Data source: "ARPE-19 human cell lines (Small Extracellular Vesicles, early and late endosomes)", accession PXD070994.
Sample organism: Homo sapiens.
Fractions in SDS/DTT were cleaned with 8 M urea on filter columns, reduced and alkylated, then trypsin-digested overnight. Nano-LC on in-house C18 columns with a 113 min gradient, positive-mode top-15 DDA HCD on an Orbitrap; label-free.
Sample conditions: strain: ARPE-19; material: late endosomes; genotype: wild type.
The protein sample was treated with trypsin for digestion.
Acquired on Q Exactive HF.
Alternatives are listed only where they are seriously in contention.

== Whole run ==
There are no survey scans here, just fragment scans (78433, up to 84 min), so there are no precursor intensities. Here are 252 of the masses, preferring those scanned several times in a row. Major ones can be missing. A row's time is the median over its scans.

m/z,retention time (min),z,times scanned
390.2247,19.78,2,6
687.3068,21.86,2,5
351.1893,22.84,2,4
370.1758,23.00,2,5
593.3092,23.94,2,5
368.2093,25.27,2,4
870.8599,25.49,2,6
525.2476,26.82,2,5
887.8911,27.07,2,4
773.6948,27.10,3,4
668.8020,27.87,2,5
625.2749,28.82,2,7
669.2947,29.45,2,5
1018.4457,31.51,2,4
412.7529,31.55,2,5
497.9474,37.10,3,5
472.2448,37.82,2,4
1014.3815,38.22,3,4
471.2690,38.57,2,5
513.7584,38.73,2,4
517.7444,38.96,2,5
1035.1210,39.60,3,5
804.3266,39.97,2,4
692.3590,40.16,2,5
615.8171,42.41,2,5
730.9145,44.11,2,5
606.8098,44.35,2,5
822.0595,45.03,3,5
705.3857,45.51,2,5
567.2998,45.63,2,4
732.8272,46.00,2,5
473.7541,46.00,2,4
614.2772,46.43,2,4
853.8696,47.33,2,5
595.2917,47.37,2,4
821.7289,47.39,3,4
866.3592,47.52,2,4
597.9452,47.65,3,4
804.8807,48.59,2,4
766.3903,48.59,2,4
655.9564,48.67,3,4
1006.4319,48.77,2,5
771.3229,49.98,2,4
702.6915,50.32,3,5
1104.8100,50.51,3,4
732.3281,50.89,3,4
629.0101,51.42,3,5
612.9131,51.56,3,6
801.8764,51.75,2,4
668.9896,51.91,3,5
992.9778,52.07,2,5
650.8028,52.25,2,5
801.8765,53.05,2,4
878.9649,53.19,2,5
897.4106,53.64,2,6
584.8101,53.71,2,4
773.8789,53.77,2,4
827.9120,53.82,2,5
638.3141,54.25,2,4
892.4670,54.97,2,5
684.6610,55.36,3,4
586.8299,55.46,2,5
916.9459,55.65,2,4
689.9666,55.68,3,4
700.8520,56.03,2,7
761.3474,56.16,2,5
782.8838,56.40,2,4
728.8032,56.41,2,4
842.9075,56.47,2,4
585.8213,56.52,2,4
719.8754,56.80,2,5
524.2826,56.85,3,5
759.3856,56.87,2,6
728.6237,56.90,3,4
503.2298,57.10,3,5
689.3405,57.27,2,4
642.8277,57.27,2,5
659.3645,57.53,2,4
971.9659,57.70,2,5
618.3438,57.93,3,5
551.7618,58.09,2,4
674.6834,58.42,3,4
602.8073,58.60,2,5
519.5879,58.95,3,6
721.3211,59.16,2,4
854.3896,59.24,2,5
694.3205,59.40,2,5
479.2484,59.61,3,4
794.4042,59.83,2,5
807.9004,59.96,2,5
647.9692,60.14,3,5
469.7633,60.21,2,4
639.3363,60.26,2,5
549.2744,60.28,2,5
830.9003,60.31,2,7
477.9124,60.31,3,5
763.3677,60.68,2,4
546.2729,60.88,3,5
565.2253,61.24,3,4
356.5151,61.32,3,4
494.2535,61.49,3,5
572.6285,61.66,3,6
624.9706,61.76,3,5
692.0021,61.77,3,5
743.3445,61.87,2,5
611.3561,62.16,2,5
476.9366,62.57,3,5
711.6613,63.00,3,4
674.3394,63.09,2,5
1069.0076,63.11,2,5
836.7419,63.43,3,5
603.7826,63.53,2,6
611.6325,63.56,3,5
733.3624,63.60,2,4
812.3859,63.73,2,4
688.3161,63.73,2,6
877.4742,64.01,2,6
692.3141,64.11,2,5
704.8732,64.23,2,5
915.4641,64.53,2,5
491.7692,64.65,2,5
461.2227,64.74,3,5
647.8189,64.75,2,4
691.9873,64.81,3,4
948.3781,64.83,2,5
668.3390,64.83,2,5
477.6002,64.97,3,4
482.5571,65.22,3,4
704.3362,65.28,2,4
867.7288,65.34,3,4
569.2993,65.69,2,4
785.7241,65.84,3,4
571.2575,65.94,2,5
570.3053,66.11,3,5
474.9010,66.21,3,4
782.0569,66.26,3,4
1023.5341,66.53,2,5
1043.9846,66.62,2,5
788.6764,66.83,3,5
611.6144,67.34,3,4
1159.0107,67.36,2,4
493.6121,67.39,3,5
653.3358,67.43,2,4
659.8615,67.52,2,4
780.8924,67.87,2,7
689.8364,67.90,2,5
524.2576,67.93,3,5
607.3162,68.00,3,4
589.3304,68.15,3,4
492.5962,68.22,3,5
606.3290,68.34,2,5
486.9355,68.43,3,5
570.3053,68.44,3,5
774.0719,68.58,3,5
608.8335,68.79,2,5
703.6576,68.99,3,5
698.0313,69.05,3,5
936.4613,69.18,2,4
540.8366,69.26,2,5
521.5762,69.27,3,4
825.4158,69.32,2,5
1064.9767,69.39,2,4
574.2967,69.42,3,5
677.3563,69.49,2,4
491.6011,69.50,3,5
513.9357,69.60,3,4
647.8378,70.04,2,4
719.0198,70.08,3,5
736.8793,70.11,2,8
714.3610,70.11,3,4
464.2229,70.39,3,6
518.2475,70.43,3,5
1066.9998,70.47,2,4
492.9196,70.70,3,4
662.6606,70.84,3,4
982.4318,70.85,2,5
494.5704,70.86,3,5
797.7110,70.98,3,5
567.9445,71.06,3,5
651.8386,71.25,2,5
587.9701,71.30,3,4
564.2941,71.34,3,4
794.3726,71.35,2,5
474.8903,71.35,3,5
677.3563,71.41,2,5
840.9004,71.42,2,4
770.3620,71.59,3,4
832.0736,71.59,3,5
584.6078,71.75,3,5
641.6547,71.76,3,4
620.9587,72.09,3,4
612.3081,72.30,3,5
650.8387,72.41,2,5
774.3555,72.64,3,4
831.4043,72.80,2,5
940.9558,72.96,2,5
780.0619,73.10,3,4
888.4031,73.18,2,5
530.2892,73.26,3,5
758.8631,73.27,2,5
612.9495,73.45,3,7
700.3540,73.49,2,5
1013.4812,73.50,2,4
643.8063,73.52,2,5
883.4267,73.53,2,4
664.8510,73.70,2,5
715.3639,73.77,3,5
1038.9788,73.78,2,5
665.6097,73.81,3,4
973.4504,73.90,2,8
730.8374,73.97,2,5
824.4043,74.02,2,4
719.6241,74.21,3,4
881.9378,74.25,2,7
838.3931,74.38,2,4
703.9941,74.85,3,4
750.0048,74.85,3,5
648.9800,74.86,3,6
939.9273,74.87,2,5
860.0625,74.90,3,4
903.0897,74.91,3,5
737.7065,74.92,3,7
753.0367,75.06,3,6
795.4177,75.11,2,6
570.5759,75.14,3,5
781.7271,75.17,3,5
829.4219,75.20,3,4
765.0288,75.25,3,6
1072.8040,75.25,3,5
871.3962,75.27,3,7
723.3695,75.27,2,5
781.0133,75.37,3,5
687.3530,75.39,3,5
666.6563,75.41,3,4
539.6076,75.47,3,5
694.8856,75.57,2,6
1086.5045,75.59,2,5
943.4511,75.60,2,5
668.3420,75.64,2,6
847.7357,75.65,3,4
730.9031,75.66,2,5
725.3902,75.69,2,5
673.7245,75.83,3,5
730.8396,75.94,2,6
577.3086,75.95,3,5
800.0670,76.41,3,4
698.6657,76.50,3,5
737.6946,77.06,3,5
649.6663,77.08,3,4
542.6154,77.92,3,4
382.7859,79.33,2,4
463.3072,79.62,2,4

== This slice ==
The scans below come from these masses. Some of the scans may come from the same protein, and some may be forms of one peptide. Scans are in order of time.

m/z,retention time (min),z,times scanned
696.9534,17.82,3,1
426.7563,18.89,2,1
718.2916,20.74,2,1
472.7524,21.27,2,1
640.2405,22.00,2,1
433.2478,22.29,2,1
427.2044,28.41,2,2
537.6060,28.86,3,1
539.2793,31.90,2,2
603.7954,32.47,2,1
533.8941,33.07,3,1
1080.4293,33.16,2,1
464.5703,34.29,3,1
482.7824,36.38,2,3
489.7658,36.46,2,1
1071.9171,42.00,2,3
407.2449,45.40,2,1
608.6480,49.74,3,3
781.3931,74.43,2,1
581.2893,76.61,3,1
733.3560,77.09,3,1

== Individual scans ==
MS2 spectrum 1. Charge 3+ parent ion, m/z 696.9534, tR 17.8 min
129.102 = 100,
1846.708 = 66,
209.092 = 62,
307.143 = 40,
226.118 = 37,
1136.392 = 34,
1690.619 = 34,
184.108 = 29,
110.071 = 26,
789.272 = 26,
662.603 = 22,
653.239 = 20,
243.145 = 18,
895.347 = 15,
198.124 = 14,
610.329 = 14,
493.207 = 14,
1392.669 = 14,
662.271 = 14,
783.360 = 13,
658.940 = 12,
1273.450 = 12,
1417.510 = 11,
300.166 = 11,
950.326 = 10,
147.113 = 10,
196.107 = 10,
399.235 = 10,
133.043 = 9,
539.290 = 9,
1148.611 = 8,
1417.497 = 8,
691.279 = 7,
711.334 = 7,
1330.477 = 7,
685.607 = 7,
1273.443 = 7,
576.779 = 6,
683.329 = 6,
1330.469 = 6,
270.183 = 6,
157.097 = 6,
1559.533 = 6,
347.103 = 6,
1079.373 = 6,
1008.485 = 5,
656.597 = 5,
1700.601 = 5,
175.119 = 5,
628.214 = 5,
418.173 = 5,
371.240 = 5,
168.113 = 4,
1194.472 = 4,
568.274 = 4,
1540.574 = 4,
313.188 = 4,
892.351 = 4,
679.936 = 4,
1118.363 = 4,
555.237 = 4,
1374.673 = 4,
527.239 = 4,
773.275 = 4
Proposed peptide: NKGVLC[+57.0215]SGHGEC[+57.0215]HC[+57.0215]GEC[+57.0215]K (confidence 99%)
Source protein: Integrin beta-5 (ITGB5, P18084)
Peak labels:
mz,ion
110.071,imm H
129.102,y1-H2O
133.043,imm C(cam)
147.113,y1
157.097,internal GV
226.118,b2-NH3
243.145,b2
270.183,internal GVL
300.166,b3
307.143,y2
347.103,internal GEC[+57.0215]
371.240,a4
399.235,b4
418.173,y3-H2O
493.207,y4
653.239,y5
658.940,y17(3+)
691.279,prec-NH3(3+)
773.275,y6-NH3
789.272,y13(2+)
895.347,y15(2+)
950.326,y7
1079.373,y8
1136.392,y9
1273.450,y10
1330.469,y11
1417.510,y12
1559.533,y13-H2O
1690.619,y14
1846.708,y16

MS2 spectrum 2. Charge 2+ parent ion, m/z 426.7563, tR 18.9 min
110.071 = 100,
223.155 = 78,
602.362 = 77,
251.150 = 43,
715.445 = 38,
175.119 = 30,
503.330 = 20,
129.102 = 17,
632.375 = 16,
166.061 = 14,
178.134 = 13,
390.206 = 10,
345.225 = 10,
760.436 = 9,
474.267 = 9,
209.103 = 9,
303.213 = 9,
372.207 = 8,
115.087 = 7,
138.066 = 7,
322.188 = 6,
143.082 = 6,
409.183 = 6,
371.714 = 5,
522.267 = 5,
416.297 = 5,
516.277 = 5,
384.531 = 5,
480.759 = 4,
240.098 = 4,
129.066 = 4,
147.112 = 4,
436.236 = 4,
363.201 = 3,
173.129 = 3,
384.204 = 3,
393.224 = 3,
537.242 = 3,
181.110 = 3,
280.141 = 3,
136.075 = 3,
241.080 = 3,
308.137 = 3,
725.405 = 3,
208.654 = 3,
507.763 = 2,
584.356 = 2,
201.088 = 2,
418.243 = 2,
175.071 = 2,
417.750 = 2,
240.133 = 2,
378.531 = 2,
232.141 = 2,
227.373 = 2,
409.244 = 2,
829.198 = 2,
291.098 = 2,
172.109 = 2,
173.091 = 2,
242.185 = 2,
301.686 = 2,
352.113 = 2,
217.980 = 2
Proposed peptide: HIKELGR (confidence 90%)
Source protein: Matrix metalloproteinase-14 (MMP14, P50281)
Peak labels:
mz,ion
110.071,imm H
175.119,y1
223.155,a2
232.141,y2
242.185,internal IK
251.150,b2
301.686,y5(2+)
345.225,y3
417.750,prec-H2O(2+)
418.243,prec-NH3(2+)
474.267,y4
584.356,y5-H2O
602.362,y5
715.445,y6

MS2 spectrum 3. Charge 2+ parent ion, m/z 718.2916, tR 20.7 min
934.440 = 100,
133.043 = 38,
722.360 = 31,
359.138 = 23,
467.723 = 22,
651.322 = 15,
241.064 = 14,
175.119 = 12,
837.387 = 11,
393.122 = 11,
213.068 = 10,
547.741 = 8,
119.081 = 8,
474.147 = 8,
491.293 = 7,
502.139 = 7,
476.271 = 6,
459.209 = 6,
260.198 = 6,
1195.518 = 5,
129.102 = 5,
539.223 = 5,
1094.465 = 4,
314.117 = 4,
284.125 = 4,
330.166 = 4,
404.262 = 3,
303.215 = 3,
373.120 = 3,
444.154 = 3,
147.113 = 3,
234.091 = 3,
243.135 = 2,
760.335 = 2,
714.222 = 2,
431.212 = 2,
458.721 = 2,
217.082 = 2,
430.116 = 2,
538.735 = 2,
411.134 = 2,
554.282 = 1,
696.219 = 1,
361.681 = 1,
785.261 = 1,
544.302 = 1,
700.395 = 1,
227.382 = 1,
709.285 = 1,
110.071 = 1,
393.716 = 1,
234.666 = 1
Proposed peptide: C[+39.9949]PTC[+57.0215]PDAC[+57.0215]STKR (confidence 75%) / something unlisted (confidence 25%)
Source protein: Integrin beta-5 (ITGB5, P18084), if the peptide is right
Peak labels:
mz,ion
133.043,imm C(cam)
175.119,y1
213.068,a2
241.064,b2
284.125,internal PDA
303.215,y2
314.117,a3
359.138,internal PTC[+57.0215]
361.681,y6(2+)
373.120,internal C[+57.0215]PD
404.262,y3
444.154,internal C[+57.0215]PDA
458.721,y8-H2O(2+)
459.209,y8-NH3(2+)
467.723,y8(2+)
474.147,a4
491.293,y4
502.139,b4
538.735,y9-H2O(2+)
539.223,y9-NH3(2+)
547.741,y9(2+)
651.322,y5
709.285,prec-H2O(2+)
714.222,b6
722.360,y6
785.261,b7
837.387,y7
934.440,y8
1094.465,y9
1195.518,y10

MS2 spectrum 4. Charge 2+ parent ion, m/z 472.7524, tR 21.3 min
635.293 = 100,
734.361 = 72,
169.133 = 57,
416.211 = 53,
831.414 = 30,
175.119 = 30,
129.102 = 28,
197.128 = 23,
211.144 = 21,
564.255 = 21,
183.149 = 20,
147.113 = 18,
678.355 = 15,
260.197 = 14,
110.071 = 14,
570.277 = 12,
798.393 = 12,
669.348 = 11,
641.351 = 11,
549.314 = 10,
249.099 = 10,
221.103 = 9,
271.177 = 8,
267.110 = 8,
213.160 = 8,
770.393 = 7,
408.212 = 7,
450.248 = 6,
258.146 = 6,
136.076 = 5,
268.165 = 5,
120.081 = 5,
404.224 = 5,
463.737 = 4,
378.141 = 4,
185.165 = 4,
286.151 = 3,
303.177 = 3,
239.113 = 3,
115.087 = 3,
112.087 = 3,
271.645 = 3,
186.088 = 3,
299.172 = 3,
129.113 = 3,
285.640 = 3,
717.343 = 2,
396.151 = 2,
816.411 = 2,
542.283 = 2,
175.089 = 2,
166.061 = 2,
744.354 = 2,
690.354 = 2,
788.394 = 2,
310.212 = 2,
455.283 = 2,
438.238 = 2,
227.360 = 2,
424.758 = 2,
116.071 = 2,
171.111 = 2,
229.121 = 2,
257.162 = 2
Proposed peptide: LPVAC[+57.0215]TQR (confidence 99%)
Source protein: Probable phospholipid-transporting ATPase IIA (ATP9A, O75110)
Peak labels:
mz,ion
112.087,imm R-NH3
129.113,imm R
169.133,internal PV-CO
171.111,internal VA
175.119,y1
183.149,a2
197.128,internal PV
211.144,b2
268.165,internal PVA
286.151,y2-NH3
303.177,y2
310.212,b3
404.224,y3
416.211,y7(2+)
564.255,y4
635.293,y5
734.361,y6
770.393,b7
831.414,y7

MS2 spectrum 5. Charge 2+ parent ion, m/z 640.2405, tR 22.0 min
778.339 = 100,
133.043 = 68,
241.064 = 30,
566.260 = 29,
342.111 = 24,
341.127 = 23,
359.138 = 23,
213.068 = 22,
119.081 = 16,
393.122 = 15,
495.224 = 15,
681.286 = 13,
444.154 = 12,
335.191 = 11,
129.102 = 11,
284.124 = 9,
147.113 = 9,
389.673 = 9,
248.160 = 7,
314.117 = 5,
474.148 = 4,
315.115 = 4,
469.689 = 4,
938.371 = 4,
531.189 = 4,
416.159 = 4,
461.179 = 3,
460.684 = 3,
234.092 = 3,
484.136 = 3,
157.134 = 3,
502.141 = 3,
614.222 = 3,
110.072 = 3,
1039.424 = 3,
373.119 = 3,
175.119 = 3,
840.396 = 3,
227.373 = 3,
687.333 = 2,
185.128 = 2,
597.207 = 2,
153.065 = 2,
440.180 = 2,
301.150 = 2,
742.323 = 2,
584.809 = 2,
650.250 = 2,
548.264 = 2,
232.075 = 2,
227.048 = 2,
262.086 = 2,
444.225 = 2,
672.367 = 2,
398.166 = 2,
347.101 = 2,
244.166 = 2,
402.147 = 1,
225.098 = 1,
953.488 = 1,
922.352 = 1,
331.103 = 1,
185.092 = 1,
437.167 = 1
Proposed peptide: C[+39.9949]PTC[+57.0215]PDAC[+57.0215]STK (confidence 75%) / something unlisted (confidence 25%)
Source protein: Integrin beta-5 (ITGB5, P18084), if the peptide is right
Peak labels:
mz,ion
129.102,y1-H2O
133.043,imm C(cam)
147.113,y1
213.068,a2
232.075,internal AC[+57.0215]
234.092,internal TC[+57.0215]-CO
241.064,b2
248.160,y2
262.086,internal TC[+57.0215]
284.124,internal PDA
314.117,a3
335.191,y3
341.127,internal PTC[+57.0215]-H2O
342.111,b3
347.101,internal DAC[+57.0215]
359.138,internal PTC[+57.0215]
373.119,internal C[+57.0215]PD
389.673,y7(2+)
444.154,internal C[+57.0215]PDA
460.684,y8-H2O(2+)
461.179,y8-NH3(2+)
469.689,y8(2+)
474.148,a4
484.136,b4-H2O
495.224,y4
502.141,b4
531.189,internal PDAC[+57.0215]S
566.260,y5
681.286,y6
778.339,y7
938.371,y8
1039.424,y9

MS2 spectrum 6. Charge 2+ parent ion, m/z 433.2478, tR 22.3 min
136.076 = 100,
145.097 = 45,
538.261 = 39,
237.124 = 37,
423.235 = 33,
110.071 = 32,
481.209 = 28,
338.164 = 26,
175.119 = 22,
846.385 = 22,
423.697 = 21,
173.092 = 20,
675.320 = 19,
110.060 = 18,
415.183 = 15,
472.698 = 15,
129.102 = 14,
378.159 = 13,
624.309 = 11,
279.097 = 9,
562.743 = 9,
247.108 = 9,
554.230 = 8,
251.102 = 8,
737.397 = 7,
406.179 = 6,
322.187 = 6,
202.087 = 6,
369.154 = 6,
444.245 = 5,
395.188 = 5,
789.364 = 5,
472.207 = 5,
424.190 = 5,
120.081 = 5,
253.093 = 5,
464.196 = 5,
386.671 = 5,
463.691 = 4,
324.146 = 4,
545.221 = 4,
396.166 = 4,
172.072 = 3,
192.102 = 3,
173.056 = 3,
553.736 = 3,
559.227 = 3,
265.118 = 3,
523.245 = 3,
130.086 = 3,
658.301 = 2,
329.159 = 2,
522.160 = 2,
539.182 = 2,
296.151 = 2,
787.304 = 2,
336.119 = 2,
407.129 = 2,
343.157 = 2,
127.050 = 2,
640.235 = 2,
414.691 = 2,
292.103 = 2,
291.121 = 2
Proposed peptide: KLTSNFR (confidence 90%)
Source protein: Integrin beta-5 (ITGB5, P18084) (or a close relative)
Peak labels:
mz,ion
120.081,imm F
175.119,y1
322.187,y2
624.309,y5
737.397,y6
Likely also present: ATYDGNHDTFR (3+), giving b2 173.092, y3 423.235, y4 538.261, y5 675.320, y6 789.364, y7 846.385

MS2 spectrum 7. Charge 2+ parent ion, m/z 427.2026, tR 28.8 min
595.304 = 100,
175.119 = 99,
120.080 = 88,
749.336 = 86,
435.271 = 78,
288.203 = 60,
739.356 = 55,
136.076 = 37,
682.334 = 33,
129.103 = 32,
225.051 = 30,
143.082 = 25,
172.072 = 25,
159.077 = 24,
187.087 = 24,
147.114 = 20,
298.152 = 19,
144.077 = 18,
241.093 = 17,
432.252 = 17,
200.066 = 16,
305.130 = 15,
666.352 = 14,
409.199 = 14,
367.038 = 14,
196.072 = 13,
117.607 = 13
Proposed peptide: NGSC[+57.0215]FLR (confidence 99%)
Source protein: Probable phospholipid-transporting ATPase IIA (ATP9A, O75110)
Peak labels:
mz,ion
120.080,imm F
144.077,a2
172.072,b2
175.119,y1
241.093,b3-H2O
288.203,y2
298.152,y4(2+)
435.271,y3
595.304,y4
682.334,y5
739.356,y6

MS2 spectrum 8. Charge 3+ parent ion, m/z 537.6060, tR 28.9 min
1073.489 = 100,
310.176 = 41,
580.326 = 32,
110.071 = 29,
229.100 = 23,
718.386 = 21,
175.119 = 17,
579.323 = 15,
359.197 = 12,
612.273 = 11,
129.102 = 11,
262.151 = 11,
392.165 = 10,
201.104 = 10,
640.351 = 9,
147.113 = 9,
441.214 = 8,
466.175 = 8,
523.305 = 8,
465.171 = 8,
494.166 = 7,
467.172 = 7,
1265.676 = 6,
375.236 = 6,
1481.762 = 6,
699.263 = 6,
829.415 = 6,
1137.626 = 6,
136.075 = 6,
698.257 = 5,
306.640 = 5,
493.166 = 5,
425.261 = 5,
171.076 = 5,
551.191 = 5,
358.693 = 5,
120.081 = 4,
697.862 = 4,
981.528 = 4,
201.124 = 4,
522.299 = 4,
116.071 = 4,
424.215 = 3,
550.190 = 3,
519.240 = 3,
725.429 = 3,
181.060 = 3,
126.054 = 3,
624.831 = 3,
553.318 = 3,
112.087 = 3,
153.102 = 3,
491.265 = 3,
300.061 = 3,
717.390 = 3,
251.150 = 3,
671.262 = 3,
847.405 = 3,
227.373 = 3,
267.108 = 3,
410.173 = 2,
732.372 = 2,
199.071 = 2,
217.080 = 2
Proposed peptide: ESEQRPPFSQLHR (confidence 99%)
Source protein: Epithelial discoidin domain-containing receptor 1 (DDR1, Q08345)
Peak labels:
mz,ion
110.071,imm H
112.087,imm R-NH3
120.081,imm F
175.119,y1
199.071,b2-H2O
217.080,b2
306.640,b5-H2O(2+)
425.261,y3
491.265,y8(2+)
553.318,y4
612.273,b5-H2O
624.831,y10-NH3(2+)
640.351,y5
697.862,y11(2+)
732.372,y12-H2O(2+)
981.528,y8
1137.626,y9
1265.676,y10
1481.762,y12

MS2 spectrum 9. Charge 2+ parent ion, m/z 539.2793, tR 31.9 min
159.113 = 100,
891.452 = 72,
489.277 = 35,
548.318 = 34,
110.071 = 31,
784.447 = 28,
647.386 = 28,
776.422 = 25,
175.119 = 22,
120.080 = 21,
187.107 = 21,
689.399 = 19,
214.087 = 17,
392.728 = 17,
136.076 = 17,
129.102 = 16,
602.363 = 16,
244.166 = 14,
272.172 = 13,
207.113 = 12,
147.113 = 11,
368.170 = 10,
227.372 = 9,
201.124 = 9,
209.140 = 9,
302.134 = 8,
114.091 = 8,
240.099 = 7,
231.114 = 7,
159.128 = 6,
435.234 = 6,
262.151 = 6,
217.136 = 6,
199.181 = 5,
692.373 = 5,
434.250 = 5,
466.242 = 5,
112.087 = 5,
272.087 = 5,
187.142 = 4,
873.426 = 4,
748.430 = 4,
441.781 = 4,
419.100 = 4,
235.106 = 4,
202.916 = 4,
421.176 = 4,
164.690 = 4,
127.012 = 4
Proposed peptide: SVDSSLGGLSR (confidence 99%)
Source protein: Integrin beta-1-binding protein 1 (ITGB1BP1, O14713)
Peak labels:
mz,ion
112.087,imm R-NH3
159.113,a2
175.119,y1
187.107,b2
201.124,internal SL
262.151,y2
302.134,b3
489.277,y5
602.363,y6
689.399,y7
776.422,y8
891.452,y9

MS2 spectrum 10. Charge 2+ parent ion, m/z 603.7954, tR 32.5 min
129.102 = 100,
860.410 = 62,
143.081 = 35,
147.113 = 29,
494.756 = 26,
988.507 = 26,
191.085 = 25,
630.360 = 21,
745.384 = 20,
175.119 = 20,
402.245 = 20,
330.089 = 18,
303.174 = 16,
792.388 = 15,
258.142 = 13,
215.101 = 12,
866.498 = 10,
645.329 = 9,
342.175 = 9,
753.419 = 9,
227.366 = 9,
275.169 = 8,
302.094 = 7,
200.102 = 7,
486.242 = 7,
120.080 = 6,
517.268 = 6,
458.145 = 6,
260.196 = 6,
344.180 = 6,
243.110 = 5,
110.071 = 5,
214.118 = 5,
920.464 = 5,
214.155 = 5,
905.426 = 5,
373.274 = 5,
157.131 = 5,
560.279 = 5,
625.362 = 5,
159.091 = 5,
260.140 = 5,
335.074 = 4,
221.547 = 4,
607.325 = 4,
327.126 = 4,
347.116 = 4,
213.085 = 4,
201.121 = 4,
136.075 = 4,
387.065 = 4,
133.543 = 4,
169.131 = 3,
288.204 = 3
Proposed peptide: SMKDDLDNIR (confidence 99%)
Source protein: Integrin beta-5 (ITGB5, P18084)
Peak labels:
mz,ion
175.119,y1
191.085,a2
288.204,y2
402.245,y3
486.242,y8-NH3(2+)
494.756,y8(2+)
517.268,y4
560.279,y9(2+)
630.360,y5
745.384,y6
860.410,y7
988.507,y8

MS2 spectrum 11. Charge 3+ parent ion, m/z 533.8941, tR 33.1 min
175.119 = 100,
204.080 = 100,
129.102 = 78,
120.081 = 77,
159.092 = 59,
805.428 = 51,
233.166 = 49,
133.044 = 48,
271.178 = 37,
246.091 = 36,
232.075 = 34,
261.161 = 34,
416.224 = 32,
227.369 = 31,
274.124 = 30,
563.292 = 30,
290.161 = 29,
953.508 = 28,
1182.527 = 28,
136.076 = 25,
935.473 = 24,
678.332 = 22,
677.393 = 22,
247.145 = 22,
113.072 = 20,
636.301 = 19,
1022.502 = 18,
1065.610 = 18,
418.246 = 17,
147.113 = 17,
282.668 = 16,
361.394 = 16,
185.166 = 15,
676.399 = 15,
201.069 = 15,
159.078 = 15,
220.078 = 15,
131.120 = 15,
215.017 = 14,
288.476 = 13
Proposed peptide: C[+57.0215]AWC[+57.0215]SKEDFGSPR (confidence 99%)
Source protein: Integrin beta-5 (ITGB5, P18084)
Peak labels:
mz,ion
120.081,imm F
133.044,a1
159.092,imm W
175.119,y1
204.080,a2
232.075,b2
416.224,y4
563.292,y5
678.332,y6
935.473,y8
1022.502,y9
1182.527,y10

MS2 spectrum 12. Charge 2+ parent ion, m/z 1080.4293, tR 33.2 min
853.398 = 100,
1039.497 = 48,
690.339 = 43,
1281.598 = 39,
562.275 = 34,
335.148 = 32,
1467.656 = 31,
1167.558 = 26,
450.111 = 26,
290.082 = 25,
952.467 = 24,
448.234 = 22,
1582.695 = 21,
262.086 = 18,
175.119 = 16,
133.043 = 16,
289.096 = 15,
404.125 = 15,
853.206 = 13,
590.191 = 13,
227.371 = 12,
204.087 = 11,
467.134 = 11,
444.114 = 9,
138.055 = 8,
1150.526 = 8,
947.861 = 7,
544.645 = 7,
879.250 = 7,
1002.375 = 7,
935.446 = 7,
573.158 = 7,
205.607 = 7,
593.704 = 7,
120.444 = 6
Proposed peptide: C[+57.0215]EC[+57.0215]QDGENQSVYQNLC[+57.0215]R (confidence 99%)
Source protein: Integrin beta-5 (ITGB5, P18084)
Peak labels:
mz,ion
133.043,a1
175.119,y1
262.086,a2
289.096,internal C[+57.0215]Q
290.082,b2
335.148,y2
404.125,internal C[+57.0215]QD
448.234,y3
450.111,b3
562.275,y4
690.339,y5
853.398,y6
879.250,b7
935.446,y7-NH3
952.467,y7
1039.497,y8
1150.526,y9-NH3
1167.558,y9
1281.598,y10
1467.656,y12
1582.695,y13

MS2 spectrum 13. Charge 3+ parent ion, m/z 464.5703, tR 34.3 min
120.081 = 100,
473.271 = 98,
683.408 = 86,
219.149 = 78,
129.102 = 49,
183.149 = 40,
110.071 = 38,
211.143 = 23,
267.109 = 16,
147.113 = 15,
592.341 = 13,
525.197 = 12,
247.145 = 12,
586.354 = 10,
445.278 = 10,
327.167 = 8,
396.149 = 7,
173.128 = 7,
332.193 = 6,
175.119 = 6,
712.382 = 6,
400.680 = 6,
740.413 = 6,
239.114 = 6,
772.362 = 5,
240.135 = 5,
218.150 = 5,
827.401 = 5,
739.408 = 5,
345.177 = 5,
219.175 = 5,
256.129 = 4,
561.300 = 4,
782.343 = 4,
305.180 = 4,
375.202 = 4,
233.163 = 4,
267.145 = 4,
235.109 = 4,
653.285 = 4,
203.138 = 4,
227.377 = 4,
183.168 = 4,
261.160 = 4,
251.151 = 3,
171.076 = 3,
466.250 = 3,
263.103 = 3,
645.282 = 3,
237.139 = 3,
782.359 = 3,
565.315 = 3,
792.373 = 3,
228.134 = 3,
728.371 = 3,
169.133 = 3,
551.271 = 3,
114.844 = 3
Proposed peptide: HEEEKFFLNAK (confidence 99%)
Source protein: Dolichyl-phosphate beta-glucosyltransferase (ALG5, Q9Y673)
Peak labels:
mz,ion
110.071,imm H
120.081,imm F
129.102,y1-H2O
147.113,y1
218.150,y2
239.114,a2
263.103,b4(2+)
267.109,b2
332.193,y3
375.202,internal FLN
396.149,b3
400.680,b6(2+)
445.278,y4
525.197,b4
592.341,y5
653.285,b5
739.408,y6
782.343,b6-H2O
Likely also present: FVPLPASAK (2+), giving b2 247.145, y3 305.180, y5 473.271, y6 586.354, y7 683.408

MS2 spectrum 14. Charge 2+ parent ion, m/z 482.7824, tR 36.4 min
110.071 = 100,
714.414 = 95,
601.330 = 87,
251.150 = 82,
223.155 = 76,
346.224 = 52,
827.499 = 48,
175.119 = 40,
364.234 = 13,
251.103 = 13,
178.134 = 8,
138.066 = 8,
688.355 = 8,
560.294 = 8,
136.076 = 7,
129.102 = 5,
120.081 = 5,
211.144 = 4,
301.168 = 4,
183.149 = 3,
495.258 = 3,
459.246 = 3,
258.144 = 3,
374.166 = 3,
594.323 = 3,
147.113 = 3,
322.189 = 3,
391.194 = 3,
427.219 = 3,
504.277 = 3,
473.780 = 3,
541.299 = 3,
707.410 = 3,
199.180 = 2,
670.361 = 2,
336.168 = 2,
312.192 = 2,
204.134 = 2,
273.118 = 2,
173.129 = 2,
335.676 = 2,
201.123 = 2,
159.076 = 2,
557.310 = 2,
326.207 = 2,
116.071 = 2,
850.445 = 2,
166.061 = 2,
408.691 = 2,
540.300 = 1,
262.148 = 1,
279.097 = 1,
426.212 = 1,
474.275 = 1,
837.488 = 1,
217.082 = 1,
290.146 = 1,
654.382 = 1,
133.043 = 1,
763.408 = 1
Proposed peptide: HLLPLTDR (confidence 99%)
Source protein: Integrin beta-5 (ITGB5, P18084)
Peak labels:
mz,ion
110.071,imm H
175.119,y1
183.149,internal LP-CO
211.144,internal LP
217.082,internal TD
223.155,a2
251.150,b2
273.118,y2-NH3
290.146,y2
301.168,y5(2+)
312.192,internal PLT
346.224,b3-H2O
364.234,b3
374.166,y3-NH3
391.194,y3
427.219,internal PLTD
473.780,prec-H2O(2+)
504.277,y4
601.330,y5
714.414,y6
827.499,y7

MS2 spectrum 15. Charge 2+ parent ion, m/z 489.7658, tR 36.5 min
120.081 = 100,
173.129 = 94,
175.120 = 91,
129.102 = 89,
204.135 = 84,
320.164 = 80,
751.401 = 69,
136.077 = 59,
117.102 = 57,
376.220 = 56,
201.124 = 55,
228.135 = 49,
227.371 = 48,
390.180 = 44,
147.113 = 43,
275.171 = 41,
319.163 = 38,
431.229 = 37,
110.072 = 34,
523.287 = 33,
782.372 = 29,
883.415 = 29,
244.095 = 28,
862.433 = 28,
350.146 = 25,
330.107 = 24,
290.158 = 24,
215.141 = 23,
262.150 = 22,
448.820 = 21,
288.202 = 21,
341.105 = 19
Proposed peptide: VQDIFTAGK (confidence 99%)
Source protein: Large neutral amino acids transporter small subunit 2 (SLC7A8, Q9UHI5)
Peak labels:
mz,ion
120.081,imm F
129.102,y1-H2O
147.113,y1
204.135,y2
228.135,b2
262.150,y5(2+)
275.171,y3
320.164,internal FTA
376.220,y4
431.229,y8-H2O(2+)
523.287,y5
751.401,y7
862.433,y8-NH3

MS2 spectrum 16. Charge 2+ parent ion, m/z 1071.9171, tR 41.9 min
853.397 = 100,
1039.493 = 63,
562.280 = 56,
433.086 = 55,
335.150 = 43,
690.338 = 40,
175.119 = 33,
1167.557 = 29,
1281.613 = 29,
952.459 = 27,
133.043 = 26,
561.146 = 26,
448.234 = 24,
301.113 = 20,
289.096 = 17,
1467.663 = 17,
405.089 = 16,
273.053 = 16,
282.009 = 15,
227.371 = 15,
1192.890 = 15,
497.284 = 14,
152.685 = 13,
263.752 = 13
Relative to scan 12, the neutral mass is about 17.02 Da lighter. The peaks in common include that scan's y4, y5, y6, y7, y8, y9, y10 and y12. Moved by the same mass: that scan's b2 to 273.053, b3 to 433.086.
Proposed peptide: C[+39.9949]EC[+57.0215]QDGENQSVYQNLC[+57.0215]R (confidence 75%) / something unlisted (confidence 25%)
Source protein: Integrin beta-5 (ITGB5, P18084), if the peptide is right
Peak labels:
mz,ion
133.043,imm C(cam)
175.119,y1
273.053,b2
289.096,internal C[+57.0215]Q
301.113,internal QDG
335.150,y2
405.089,a3
433.086,b3
448.234,y3
561.146,b4
562.280,y4
690.338,y5
853.397,y6
952.459,y7
1039.493,y8
1167.557,y9
1281.613,y10
1467.663,y12

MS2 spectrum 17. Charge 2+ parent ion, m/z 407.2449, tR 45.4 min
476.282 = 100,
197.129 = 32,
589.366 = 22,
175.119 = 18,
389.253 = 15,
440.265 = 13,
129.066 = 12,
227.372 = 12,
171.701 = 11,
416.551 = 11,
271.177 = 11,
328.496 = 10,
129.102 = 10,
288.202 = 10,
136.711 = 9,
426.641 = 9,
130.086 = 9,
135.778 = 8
Proposed peptide: [-17.0265]-QIISTIR (confidence 99%)
Source protein: Squalene synthase (FDFT1, P37268)
Peak labels:
mz,ion
175.119,y1
197.129,a2
271.177,y2-NH3
288.202,y2
389.253,y3
476.282,y4
589.366,y5

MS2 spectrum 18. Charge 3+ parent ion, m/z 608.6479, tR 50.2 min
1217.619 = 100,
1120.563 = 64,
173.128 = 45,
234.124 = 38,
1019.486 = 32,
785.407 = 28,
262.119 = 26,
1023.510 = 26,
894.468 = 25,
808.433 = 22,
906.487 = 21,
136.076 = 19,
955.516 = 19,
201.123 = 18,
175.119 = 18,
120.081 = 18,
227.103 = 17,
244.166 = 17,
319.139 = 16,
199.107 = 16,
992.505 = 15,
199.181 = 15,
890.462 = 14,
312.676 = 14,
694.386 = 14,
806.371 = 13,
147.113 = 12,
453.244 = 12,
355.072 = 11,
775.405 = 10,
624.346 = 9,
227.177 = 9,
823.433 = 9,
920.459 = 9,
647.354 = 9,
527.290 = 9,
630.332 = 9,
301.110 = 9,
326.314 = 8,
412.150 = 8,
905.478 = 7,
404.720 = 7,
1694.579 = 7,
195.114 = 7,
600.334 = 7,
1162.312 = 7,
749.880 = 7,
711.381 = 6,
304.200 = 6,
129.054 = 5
Proposed peptide: KYQEQELPPSPPSAPR (confidence 90%)
Source protein: Ras-related protein R-Ras (RRAS, P10301)
Peak labels:
mz,ion
136.076,imm Y
175.119,y1
312.676,y6(2+)
404.720,y8(2+)
453.244,y9(2+)
527.290,y5
624.346,y6
711.381,y7
806.371,b6
808.433,y8
905.478,y9

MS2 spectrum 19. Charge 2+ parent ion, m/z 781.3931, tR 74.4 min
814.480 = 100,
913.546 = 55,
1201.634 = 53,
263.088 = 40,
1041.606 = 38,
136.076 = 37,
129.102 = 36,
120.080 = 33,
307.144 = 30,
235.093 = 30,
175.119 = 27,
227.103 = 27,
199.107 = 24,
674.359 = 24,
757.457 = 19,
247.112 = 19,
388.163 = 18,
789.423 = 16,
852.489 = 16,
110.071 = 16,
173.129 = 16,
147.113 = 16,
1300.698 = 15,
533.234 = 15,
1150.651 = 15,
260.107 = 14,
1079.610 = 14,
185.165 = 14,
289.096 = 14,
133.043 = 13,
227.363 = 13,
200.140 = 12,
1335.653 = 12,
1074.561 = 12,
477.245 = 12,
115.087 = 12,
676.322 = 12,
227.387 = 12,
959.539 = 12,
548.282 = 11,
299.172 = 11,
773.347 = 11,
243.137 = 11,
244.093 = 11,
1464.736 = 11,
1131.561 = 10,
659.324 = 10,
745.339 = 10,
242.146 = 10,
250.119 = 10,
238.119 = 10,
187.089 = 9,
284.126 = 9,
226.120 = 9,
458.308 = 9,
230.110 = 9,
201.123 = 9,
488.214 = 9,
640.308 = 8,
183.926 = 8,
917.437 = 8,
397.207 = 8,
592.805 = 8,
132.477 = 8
Proposed peptide: PEGGFDAVLQAAVC[+57.0215]K (confidence 90%)
Source protein: Integrin beta-5 (ITGB5, P18084)
Peak labels:
mz,ion
120.080,imm F
129.102,y1-H2O
133.043,imm C(cam)
147.113,y1
199.107,a2
227.103,b2
244.093,internal EGG
284.126,b3
307.144,y2
477.245,y4
488.214,b5
548.282,y5
659.324,y6-NH3
773.347,b8
789.423,y7
959.539,y9
1074.561,y10
1335.653,y13
1464.736,y14

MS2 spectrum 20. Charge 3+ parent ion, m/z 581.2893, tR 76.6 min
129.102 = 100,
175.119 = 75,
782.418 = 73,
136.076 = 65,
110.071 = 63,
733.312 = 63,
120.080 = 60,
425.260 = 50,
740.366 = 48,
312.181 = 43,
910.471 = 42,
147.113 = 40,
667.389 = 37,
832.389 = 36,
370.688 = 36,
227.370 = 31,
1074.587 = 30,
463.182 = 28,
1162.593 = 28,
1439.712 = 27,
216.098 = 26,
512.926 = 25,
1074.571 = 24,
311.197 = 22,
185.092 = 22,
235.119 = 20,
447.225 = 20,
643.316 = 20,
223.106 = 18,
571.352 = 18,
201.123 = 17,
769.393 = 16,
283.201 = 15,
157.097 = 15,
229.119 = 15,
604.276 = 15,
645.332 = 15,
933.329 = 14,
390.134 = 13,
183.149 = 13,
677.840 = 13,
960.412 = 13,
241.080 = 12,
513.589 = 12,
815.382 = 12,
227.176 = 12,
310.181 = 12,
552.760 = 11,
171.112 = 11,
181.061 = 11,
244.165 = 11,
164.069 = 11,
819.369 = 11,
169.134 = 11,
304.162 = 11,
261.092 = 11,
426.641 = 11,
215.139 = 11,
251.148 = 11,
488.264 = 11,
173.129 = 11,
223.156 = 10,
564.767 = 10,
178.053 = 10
Proposed peptide: KSQMEEVQDELIHR (confidence 99%)
Source protein: Epidermal growth factor receptor kinase substrate 8 (EPS8, Q12929)
Peak labels:
mz,ion
110.071,imm H
175.119,y1
229.119,b4-H2O(2+)
312.181,y2
390.134,internal MEE
425.260,y3
447.225,y7-NH3(2+)
604.276,b5
667.389,y5
733.312,b6
782.418,y6
832.389,b7
910.471,y7

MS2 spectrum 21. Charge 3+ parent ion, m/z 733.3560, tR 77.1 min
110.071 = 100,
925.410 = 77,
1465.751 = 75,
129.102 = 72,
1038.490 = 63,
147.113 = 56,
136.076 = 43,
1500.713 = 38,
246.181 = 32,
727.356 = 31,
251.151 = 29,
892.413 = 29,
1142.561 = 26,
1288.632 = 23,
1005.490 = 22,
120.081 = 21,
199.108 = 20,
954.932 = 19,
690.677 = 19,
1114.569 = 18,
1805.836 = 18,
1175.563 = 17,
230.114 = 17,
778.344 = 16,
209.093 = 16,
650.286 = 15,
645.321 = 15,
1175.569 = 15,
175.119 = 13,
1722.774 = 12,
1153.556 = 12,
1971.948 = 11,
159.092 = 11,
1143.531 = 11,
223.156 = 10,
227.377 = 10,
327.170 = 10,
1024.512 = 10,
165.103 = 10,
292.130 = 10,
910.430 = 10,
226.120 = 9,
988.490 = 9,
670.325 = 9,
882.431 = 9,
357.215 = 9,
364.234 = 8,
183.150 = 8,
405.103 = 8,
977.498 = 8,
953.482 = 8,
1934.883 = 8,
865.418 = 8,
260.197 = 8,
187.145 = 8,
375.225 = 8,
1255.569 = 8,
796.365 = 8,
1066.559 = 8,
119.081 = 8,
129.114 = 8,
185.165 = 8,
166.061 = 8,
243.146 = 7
Proposed peptide: EPTQNKPDLHLFQC[+57.0215]DEVK (confidence 99%)
Source protein: Epidermal growth factor receptor kinase substrate 8 (EPS8, Q12929)
Peak labels:
mz,ion
110.071,imm H
120.081,imm F
129.102,y1-H2O
147.113,y1
199.108,a2
209.093,b2-H2O
223.156,internal LH-CO
230.114,internal TQ
243.146,internal NK
246.181,y2
251.151,internal LH
357.215,y3-H2O
364.234,internal LHL
375.225,y3
650.286,y5
727.356,prec-H2O(3+)
778.344,y6
882.431,a8
892.413,b8-H2O
910.430,b8
925.410,y7
1005.490,b9-H2O
1038.490,y8
1142.561,b10-H2O
1143.531,b10-NH3
1175.563,y9
1288.632,y10
1500.713,y12
1805.836,b15-H2O
1934.883,b16-H2O
1971.948,y16

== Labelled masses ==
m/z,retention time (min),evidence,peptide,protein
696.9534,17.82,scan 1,NKGVLC[+57.0215]SGHGEC[+57.0215]HC[+57.0215]GEC[+57.0215]K,ITGB5
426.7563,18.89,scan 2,HIKELGR,MMP14
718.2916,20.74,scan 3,C[+39.9949]PTC[+57.0215]PDAC[+57.0215]STKR (uncertain),"ITGB5, if the peptide is right"
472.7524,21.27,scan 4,LPVAC[+57.0215]TQR,ATP9A
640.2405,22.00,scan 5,C[+39.9949]PTC[+57.0215]PDAC[+57.0215]STK (uncertain),"ITGB5, if the peptide is right"
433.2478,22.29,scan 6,KLTSNFR,ITGB5 (or a close relative)
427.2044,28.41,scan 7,NGSC[+57.0215]FLR,ATP9A
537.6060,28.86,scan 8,ESEQRPPFSQLHR,DDR1
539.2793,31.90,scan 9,SVDSSLGGLSR,ITGB1BP1
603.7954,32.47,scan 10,SMKDDLDNIR,ITGB5
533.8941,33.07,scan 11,C[+57.0215]AWC[+57.0215]SKEDFGSPR,ITGB5
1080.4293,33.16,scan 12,C[+57.0215]EC[+57.0215]QDGENQSVYQNLC[+57.0215]R,ITGB5
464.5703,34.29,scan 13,HEEEKFFLNAK,ALG5
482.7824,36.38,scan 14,HLLPLTDR,ITGB5
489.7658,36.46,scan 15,VQDIFTAGK,SLC7A8
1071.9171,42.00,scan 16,C[+39.9949]EC[+57.0215]QDGENQSVYQNLC[+57.0215]R (uncertain),"ITGB5, if the peptide is right"
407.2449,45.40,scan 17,[-17.0265]-QIISTIR,FDFT1
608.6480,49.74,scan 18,KYQEQELPPSPPSAPR,RRAS
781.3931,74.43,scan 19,PEGGFDAVLQAAVC[+57.0215]K,ITGB5
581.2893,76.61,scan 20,KSQMEEVQDELIHR,EPS8
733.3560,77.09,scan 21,EPTQNKPDLHLFQC[+57.0215]DEVK,EPS8

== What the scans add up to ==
- Scans 1, 6, 10, 11, 12, 14 and 19: 7 peptides of Integrin beta-5 (ITGB5, P18084). These scans cover residues 46-58, 149-158, 170-176, 219-226, 246-260, 498-514 and 558-575 of its 799 residues. 1 of the peptides could also come from a close relative. Scans 3, 5 and 16 may belong here too.
- Scans 4 and 7: 2 peptides of Probable phospholipid-transporting ATPase IIA (ATP9A, O75110). These scans cover residues 182-188 and 202-209 of its 1047 residues.
- Scans 20 and 21: 2 peptides of Epidermal growth factor receptor kinase substrate 8 (EPS8, Q12929). These scans cover residues 155-172 and 684-697 of its 822 residues.